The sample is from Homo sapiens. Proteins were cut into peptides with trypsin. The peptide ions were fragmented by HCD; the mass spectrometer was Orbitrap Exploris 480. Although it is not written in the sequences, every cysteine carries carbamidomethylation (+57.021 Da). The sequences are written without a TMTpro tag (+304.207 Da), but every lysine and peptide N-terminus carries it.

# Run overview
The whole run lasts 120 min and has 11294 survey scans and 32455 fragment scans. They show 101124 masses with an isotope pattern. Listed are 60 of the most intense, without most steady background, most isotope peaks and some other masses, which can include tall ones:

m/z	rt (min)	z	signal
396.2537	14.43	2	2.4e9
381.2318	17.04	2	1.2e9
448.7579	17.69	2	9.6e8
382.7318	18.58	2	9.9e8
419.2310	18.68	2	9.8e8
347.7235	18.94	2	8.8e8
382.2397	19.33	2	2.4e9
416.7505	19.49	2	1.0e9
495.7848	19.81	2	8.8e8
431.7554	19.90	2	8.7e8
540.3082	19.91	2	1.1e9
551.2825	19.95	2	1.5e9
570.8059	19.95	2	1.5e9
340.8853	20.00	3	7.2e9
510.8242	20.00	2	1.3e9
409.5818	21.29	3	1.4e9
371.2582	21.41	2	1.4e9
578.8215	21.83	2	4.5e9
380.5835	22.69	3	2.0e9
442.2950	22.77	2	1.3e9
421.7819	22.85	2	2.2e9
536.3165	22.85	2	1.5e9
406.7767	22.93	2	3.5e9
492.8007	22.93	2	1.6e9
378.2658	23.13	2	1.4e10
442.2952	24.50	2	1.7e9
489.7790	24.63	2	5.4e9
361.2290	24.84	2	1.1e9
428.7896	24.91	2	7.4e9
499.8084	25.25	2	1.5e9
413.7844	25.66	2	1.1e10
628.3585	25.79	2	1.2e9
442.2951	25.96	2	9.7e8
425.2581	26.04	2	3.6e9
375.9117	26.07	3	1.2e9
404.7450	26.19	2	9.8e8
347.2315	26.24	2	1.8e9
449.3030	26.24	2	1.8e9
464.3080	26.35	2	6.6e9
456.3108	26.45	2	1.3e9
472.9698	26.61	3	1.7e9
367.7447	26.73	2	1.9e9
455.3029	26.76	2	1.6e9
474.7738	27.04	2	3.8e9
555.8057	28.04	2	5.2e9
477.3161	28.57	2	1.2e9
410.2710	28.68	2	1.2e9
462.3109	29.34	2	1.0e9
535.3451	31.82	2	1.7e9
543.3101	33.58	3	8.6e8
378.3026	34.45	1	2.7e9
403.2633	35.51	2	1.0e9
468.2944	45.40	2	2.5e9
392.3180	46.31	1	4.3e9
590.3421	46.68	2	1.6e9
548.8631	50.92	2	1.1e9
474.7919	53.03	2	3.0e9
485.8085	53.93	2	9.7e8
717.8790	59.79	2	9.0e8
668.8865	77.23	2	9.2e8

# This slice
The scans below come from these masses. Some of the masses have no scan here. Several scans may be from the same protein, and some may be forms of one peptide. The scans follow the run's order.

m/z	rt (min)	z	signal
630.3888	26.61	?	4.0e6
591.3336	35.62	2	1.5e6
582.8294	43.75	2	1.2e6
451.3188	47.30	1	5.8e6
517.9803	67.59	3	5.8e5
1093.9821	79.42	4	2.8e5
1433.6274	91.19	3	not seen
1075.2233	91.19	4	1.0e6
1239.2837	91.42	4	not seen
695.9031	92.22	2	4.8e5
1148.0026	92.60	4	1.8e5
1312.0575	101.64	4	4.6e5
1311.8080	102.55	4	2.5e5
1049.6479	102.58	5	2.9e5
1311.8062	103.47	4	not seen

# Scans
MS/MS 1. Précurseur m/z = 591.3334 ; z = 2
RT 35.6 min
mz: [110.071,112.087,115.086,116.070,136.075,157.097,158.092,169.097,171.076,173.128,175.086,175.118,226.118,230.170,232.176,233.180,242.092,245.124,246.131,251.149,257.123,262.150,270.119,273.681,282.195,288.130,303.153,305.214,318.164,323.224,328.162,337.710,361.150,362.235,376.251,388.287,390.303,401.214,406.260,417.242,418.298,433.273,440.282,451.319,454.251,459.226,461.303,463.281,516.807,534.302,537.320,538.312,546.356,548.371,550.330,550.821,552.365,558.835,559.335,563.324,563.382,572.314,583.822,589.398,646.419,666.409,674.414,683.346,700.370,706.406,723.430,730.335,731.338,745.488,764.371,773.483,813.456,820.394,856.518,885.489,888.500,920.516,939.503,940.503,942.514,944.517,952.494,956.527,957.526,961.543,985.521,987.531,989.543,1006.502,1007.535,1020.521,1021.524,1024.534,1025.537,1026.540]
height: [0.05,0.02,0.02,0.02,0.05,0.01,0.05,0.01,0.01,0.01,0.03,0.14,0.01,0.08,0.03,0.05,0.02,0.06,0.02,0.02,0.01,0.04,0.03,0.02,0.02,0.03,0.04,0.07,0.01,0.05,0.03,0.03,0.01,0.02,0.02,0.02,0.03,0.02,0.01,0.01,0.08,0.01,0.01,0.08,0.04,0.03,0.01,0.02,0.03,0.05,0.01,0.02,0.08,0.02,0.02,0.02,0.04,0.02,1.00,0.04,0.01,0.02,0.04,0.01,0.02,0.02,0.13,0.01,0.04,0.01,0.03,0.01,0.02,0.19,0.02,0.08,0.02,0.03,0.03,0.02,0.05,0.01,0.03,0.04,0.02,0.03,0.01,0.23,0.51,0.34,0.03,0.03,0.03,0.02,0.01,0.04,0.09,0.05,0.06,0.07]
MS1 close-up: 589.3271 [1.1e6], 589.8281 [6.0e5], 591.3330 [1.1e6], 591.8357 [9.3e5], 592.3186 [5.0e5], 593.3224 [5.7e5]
Annotated peaks: 112.087 imm. R-NH3, 158.092 y1-NH3, 175.118 y1, 245.124 y2-NH3, 262.150 y2, 305.214 intact tag, 390.303 a1, 418.298 b1, 546.356 b2, 559.335 p-CH4SO^2, 572.314 y5-CH4SO, 646.419 a3, 674.414 b3, 700.370 y6-CH4SO, 745.488 a4, 764.371 y6, 773.483 b4, 856.518 b5-CH4SO, 920.516 b5, 989.543 b6-H2O
Top candidate: LQQVM(ox)SR 90%
Protein: Spectrin beta chain, erythrocytic (SPTB, P11277)

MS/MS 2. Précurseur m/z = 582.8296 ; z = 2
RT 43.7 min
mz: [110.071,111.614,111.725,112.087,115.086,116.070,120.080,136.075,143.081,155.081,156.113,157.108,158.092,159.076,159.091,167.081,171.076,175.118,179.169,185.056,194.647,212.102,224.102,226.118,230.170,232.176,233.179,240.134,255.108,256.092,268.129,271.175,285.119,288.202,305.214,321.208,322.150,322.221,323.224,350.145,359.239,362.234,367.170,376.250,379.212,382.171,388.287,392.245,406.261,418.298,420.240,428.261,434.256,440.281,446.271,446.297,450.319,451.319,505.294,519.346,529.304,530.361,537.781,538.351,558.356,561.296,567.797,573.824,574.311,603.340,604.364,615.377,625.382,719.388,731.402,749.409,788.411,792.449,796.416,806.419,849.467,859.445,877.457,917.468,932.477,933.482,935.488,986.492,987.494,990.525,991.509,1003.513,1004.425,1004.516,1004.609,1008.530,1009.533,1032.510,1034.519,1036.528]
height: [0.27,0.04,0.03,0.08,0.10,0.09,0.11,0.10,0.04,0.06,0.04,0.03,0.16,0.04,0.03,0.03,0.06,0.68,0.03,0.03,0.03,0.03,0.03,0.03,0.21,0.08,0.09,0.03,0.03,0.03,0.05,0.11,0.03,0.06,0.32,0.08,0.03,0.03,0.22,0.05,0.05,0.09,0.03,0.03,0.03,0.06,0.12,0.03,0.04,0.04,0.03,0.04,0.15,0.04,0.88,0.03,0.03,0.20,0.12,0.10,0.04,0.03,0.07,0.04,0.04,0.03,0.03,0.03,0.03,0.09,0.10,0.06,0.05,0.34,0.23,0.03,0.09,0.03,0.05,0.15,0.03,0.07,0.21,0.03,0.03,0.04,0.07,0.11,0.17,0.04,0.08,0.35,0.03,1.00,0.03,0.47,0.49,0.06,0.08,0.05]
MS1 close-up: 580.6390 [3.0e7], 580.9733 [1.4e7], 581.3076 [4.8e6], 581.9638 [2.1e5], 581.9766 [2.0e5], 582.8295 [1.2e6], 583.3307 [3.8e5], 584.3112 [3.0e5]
Annotated peaks: 112.087 imm. R-NH3, 157.108 y1-H2O, 158.092 y1-NH3, 175.118 y1, 271.175 y2-NH3, 288.202 y2, 305.214 intact tag, 359.239 y3, 406.261 a1, 428.261 y4-H2O, 434.256 b1, 446.271 y4, 505.294 b2, 561.296 y5, 573.824 p-H2O^2, 574.311 p-NH3^2, 604.364 b3, 719.388 b4, 731.402 y7, 788.411 b5-H2O, 806.419 b5, 849.467 a6, 859.445 b6-H2O, 877.457 b6
Top candidate: EAVDSALR 99%
Protein: Spectrin beta chain, erythrocytic (SPTB, P11277)

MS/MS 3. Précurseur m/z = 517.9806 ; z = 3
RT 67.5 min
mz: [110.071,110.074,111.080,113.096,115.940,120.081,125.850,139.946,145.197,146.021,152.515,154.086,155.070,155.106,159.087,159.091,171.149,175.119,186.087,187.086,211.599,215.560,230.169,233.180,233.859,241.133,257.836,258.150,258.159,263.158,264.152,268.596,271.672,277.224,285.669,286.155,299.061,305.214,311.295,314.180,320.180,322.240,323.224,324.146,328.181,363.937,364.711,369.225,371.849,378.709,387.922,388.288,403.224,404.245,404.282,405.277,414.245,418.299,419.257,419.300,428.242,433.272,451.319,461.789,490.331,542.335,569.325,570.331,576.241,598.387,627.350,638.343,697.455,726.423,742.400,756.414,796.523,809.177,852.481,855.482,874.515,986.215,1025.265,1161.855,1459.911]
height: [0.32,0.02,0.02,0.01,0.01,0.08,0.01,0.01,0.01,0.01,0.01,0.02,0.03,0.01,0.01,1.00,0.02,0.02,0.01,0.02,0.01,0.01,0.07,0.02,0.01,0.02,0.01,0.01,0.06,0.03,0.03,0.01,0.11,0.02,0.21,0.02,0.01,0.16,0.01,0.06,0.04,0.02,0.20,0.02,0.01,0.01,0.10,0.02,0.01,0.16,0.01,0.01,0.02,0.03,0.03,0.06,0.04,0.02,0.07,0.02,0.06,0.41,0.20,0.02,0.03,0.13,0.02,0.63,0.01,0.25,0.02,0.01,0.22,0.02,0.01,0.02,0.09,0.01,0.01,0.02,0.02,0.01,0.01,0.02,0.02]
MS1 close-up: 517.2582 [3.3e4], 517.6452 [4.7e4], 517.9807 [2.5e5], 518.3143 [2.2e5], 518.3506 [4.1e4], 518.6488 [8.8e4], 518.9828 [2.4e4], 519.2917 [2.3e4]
Annotated peaks: 110.071 imm. H, 120.081 imm. F, 159.091 imm. W, 258.159 int WV-CO, 285.669 b2^2, 286.155 int WV, 305.214 intact tag, 324.146 int HW, 378.709 b3^2, 405.277 a1, 428.242 b4^2, 433.272 b1, 451.319 y1, 542.335 a2, 570.331 b2, 598.387 y2, 697.455 y3, 756.414 b3, 796.523 y4, 855.482 b4
Top candidate: QHWVVFK 98%
Protein: Fermitin family homolog 3 (FERMT3, Q86UX7)

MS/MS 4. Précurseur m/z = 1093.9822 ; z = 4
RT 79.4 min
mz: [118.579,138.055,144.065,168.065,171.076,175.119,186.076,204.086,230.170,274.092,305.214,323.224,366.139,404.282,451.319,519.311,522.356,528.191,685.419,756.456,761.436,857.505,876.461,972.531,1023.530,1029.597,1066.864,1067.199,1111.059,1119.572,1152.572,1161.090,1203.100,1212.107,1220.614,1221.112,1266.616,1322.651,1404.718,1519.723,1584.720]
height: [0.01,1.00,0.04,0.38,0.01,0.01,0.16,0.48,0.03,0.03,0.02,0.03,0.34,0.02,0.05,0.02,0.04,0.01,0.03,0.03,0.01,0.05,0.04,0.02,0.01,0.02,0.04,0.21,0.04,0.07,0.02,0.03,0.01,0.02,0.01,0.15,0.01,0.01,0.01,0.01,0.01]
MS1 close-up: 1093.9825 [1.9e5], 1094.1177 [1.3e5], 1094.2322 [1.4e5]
Annotated peaks: no ion series assigned
Top candidate: no confident match

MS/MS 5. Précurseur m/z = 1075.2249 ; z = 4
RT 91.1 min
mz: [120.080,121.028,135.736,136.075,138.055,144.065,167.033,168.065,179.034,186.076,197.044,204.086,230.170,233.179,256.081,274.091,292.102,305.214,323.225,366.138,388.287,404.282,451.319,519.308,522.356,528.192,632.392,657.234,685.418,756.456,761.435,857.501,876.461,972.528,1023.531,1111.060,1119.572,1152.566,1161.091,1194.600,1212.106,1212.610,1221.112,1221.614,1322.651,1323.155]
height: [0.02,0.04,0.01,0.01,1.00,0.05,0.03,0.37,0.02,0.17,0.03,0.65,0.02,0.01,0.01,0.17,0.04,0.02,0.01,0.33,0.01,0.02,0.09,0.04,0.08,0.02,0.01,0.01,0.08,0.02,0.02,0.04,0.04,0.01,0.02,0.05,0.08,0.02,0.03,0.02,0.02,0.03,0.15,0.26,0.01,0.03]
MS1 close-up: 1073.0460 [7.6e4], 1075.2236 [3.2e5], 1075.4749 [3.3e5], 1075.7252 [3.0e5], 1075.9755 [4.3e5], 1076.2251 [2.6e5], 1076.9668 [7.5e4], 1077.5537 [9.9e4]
Annotated peaks: no ion series assigned
Top candidate: unknown

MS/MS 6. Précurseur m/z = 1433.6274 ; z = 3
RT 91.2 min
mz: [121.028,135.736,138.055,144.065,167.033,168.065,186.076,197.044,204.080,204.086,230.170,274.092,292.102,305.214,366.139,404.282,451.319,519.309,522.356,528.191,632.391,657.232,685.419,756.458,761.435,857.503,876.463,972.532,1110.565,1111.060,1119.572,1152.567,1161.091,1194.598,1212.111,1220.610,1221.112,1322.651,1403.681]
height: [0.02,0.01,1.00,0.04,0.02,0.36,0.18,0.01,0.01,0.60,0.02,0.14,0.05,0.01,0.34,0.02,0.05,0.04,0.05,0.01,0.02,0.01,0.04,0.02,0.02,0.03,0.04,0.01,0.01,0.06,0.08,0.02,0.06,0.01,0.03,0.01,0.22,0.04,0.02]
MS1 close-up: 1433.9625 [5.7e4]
Annotated peaks: no ion series assigned
Top candidate: unassigned

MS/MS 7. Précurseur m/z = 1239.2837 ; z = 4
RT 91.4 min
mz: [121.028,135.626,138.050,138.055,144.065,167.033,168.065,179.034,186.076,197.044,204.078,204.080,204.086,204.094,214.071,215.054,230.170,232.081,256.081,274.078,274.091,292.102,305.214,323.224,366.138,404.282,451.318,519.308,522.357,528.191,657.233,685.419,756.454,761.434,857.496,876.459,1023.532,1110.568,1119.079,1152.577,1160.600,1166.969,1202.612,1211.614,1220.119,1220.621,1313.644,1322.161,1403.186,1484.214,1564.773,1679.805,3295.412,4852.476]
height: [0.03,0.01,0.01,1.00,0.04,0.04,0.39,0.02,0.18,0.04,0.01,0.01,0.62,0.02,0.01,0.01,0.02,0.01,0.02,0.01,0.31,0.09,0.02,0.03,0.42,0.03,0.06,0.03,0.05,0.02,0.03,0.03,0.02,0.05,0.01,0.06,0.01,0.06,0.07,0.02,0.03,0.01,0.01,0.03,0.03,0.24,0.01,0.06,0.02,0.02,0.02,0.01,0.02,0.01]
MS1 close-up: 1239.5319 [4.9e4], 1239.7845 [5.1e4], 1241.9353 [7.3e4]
Annotated peaks: 138.055 HexNAc fragment, 144.065 HexNAc fragment, 168.065 HexNAc-2H2O, 186.076 HexNAc-H2O, 204.086 HexNAc, 274.091 NeuAc-H2O, 292.102 NeuAc, 305.214 intact tag, 366.138 HexHexNAc, 404.282 b1, 451.318 y1, 519.308 b2, 522.357 y2, 528.191 Hex2HexNAc, 657.233 HexHexNAcNeuAc, 685.419 y3, 756.454 y4, 761.434 b4, 857.496 y5, 876.459 b5, 1023.532 b6, 1119.079 Y0^2, 1152.577 b7, 1220.621 Y1^2, 1322.161 Y2^2, 1403.186 Y3^2, 1484.214 Y4^2
Top candidate: VDLEDFENNTAYAK with an N-glycan of about 2717 Da, composition not settled 90%
Protein: Microfibril-associated glycoprotein 4 (MFAP4, P55083)

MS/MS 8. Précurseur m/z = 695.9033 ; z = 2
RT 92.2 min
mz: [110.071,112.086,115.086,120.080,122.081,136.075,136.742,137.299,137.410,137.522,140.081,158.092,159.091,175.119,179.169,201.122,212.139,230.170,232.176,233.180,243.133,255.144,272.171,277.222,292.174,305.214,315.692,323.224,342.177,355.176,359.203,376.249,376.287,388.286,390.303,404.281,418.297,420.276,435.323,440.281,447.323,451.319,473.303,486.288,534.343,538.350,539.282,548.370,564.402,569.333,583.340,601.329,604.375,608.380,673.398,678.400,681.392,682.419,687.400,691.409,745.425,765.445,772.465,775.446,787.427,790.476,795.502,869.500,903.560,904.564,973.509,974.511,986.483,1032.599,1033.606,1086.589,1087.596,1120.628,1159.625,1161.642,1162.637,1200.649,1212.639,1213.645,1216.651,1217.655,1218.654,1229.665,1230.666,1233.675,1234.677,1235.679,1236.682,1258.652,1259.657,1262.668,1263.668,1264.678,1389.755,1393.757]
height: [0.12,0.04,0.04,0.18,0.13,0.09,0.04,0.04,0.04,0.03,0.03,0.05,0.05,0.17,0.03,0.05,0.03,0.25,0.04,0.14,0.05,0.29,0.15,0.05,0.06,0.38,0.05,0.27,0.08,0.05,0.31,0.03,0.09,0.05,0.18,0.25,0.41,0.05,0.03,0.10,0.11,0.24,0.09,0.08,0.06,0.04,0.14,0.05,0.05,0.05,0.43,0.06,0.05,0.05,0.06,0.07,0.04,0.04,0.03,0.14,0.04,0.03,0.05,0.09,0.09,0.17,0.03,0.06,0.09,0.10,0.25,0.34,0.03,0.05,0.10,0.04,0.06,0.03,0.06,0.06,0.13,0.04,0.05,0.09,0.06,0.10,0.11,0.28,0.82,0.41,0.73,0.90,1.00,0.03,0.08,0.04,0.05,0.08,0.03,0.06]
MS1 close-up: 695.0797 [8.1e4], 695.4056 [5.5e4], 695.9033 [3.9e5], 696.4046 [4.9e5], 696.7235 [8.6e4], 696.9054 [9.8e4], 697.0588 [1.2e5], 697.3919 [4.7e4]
Annotated peaks: 112.086 imm. R-NH3, 158.092 y1-NH3, 159.091 imm. W, 175.119 y1, 255.144 y2-NH3, 272.171 y2, 305.214 intact tag, 342.177 y3-NH3, 359.203 y3, 390.303 a1, 418.297 b1, 601.329 y5, 604.375 b2, 673.398 b3-H2O, 691.409 b3, 772.465 b4-H2O, 787.427 y7, 790.476 b4, 903.560 b5, 973.509 y8, 1032.599 b6
Top candidate: IWSVLESPR 99%
Protein: MAM domain-containing protein 2 (MAMDC2, Q7Z304)

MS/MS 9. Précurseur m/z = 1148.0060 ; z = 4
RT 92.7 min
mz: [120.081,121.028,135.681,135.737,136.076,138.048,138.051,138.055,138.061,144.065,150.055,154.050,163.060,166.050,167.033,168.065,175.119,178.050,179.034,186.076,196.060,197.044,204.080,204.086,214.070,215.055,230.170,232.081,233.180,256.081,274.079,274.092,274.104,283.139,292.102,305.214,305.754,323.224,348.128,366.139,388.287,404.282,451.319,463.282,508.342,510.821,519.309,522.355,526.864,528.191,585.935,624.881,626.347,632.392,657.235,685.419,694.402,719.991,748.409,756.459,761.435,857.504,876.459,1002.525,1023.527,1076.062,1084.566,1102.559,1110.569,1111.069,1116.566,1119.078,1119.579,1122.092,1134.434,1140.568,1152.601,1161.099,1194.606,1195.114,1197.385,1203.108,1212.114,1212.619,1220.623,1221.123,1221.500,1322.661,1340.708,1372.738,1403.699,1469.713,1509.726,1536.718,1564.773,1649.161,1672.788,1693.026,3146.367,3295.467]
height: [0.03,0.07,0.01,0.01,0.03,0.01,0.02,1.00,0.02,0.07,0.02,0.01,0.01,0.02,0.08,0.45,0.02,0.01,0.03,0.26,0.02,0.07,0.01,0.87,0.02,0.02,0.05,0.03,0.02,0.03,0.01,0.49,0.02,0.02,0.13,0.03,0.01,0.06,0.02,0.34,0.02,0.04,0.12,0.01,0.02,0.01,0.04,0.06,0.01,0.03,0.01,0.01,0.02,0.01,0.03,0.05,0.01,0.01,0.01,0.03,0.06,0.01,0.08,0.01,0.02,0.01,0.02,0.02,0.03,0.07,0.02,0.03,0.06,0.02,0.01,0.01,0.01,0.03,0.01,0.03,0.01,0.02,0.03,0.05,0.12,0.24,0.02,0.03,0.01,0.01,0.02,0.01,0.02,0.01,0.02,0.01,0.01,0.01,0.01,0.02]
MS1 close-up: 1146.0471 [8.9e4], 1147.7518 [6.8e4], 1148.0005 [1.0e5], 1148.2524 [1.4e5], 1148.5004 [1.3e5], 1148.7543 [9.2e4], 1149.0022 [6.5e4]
Annotated peaks: 120.081 imm. F, 136.076 imm. Y, 138.055 HexNAc fragment, 144.065 HexNAc fragment, 168.065 HexNAc-2H2O, 186.076 HexNAc-H2O, 204.086 HexNAc, 274.092 NeuAc-H2O, 292.102 NeuAc, 305.214 intact tag, 366.139 HexHexNAc, 404.282 b1, 451.319 y1, 519.309 b2, 522.355 y2, 528.191 Hex2HexNAc, 632.392 b3, 657.235 HexHexNAcNeuAc, 685.419 y3, 756.459 y4, 761.435 b4, 857.504 y5, 876.459 b5, 1023.527 b6, 1119.078 Y0^2, 1119.579 Y0^2 13C, 1220.623 Y1^2, 1221.123 Y1^2 13C
Top candidate: VDLEDFENNTAYAK carrying about 2352 Da of N-glycan of unsettled composition 90%
Protein: Microfibril-associated glycoprotein 4 (MFAP4, P55083)

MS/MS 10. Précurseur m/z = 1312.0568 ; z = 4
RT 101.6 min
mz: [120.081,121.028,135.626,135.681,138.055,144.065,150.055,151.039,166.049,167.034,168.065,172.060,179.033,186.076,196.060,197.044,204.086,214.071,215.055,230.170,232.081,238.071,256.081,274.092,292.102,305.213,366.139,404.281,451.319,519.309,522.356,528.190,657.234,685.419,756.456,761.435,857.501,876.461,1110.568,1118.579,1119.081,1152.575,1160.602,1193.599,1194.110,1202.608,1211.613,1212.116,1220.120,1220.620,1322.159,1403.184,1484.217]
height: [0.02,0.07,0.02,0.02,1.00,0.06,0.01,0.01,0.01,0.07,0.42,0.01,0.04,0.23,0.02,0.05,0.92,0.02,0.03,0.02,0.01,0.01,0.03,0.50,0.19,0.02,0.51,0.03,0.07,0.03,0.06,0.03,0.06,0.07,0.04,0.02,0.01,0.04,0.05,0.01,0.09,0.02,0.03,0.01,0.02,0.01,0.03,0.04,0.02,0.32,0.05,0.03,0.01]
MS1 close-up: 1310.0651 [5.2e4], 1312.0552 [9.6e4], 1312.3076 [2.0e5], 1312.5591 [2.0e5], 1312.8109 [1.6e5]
Annotated peaks: 120.081 imm. F, 138.055 HexNAc fragment, 144.065 HexNAc fragment, 168.065 HexNAc-2H2O, 186.076 HexNAc-H2O, 204.086 HexNAc, 274.092 NeuAc-H2O, 292.102 NeuAc, 305.213 intact tag, 366.139 HexHexNAc, 404.281 b1, 451.319 y1, 519.309 b2, 522.356 y2, 528.190 Hex2HexNAc, 657.234 HexHexNAcNeuAc, 685.419 y3, 756.456 y4, 761.435 b4, 857.501 y5, 876.461 b5, 1119.081 Y0^2, 1152.575 b7, 1220.620 Y1^2, 1322.159 Y2^2, 1403.184 Y3^2, 1484.217 Y4^2
Top candidate: VDLEDFENNTAYAK with an N-glycan of about 3008 Da, composition not settled 90%
Protein: Microfibril-associated glycoprotein 4 (MFAP4, P55083)

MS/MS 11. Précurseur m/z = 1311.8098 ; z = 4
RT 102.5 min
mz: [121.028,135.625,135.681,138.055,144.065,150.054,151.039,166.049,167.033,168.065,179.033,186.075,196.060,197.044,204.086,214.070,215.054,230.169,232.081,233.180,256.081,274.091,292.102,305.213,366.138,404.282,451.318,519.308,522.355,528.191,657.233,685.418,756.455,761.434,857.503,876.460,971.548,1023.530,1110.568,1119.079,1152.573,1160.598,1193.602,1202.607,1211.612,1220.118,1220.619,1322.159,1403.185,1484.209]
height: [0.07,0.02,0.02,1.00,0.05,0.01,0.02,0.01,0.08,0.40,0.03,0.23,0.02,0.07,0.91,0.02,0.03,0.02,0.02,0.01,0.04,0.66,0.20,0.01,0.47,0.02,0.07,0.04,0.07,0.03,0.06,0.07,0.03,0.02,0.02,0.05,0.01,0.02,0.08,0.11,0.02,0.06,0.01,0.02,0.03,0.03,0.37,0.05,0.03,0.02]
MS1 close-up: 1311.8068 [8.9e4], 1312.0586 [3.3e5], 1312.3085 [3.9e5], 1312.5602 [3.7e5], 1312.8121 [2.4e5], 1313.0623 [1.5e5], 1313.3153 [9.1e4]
Annotated peaks: 138.055 HexNAc fragment, 144.065 HexNAc fragment, 168.065 HexNAc-2H2O, 186.075 HexNAc-H2O, 204.086 HexNAc, 274.091 NeuAc-H2O, 292.102 NeuAc, 305.213 intact tag, 366.138 HexHexNAc, 404.282 b1, 451.318 y1, 519.308 b2, 522.355 y2, 528.191 Hex2HexNAc, 657.233 HexHexNAcNeuAc, 685.418 y3, 756.455 y4, 761.434 b4, 857.503 y5, 876.460 b5, 971.548 y6, 1023.530 b6, 1119.079 Y0^2, 1152.573 b7, 1220.619 Y1^2, 1322.159 Y2^2, 1403.185 Y3^2, 1484.209 Y4^2
Top candidate: VDLEDFENNTAYAK carrying about 3007 Da of N-glycan of unsettled composition 90%
Protein: Microfibril-associated glycoprotein 4 (MFAP4, P55083)

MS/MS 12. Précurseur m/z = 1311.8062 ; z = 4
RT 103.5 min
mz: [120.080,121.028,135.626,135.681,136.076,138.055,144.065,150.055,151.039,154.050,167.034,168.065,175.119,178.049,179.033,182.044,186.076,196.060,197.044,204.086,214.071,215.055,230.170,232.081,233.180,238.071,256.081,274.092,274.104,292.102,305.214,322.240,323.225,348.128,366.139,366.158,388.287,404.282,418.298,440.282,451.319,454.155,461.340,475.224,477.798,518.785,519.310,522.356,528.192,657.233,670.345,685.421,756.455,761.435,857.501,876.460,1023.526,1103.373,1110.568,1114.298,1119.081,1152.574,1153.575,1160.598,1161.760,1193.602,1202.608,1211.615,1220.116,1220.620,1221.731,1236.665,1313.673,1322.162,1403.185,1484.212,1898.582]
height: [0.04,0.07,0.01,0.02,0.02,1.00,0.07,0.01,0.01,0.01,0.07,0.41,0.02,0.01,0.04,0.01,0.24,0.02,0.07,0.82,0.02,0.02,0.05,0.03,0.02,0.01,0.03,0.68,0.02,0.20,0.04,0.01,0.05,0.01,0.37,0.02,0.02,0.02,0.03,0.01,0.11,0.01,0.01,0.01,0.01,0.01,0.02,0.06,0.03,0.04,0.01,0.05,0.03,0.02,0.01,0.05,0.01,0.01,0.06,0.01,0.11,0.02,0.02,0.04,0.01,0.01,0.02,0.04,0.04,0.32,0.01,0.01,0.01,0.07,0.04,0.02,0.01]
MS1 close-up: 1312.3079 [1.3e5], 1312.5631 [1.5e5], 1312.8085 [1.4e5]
Annotated peaks: 120.080 imm. F, 136.076 imm. Y, 138.055 HexNAc fragment, 144.065 HexNAc fragment, 168.065 HexNAc-2H2O, 186.076 HexNAc-H2O, 204.086 HexNAc, 274.092 NeuAc-H2O, 292.102 NeuAc, 305.214 intact tag, 366.139 HexHexNAc, 404.282 b1, 451.319 y1, 519.310 b2, 522.356 y2, 528.192 Hex2HexNAc, 657.233 HexHexNAcNeuAc, 685.421 y3, 756.455 y4, 761.435 b4, 857.501 y5, 876.460 b5, 1023.526 b6, 1119.081 Y0^2, 1152.574 b7, 1153.575 b7 13C, 1220.620 Y1^2, 1322.162 Y2^2, 1403.185 Y3^2, 1484.212 Y4^2
Top candidate: VDLEDFENNTAYAK with an N-glycan of about 3007 Da, composition not settled 90%
Protein: Microfibril-associated glycoprotein 4 (MFAP4, P55083)

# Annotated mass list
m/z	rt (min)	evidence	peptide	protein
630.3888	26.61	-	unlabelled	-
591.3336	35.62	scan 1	LQQVM(ox)SR	SPTB
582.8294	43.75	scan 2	EAVDSALR	SPTB
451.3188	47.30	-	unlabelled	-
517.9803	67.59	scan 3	QHWVVFK	FERMT3
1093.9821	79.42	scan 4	unlabelled	-
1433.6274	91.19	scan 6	unlabelled	-
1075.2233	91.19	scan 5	unlabelled	-
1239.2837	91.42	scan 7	VDLEDFENNTAYAK carrying about 2717 Da of N-glycan of unsettled composition	MFAP4
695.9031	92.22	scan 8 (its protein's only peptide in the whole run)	IWSVLESPR	MAMDC2 (rests on one peptide)
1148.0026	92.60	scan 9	VDLEDFENNTAYAK, glycosylated (about 2352 Da of glycan, composition uncertain)	MFAP4
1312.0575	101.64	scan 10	VDLEDFENNTAYAK, glycosylated (about 3008 Da of glycan, composition uncertain)	MFAP4
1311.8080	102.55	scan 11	VDLEDFENNTAYAK plus an N-glycan near 3007 Da; its composition is open	MFAP4
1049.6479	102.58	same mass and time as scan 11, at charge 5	VDLEDFENNTAYAK plus an N-glycan near 3007 Da; its composition is open	MFAP4
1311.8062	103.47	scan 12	VDLEDFENNTAYAK with an N-glycan of about 3007 Da, composition not settled	MFAP4

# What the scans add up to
- Scans 1 and 2: 2 peptides of Spectrin beta chain, erythrocytic (SPTB, P11277). These scans cover residues 948-955 and 1984-1990 of its 2137 residues.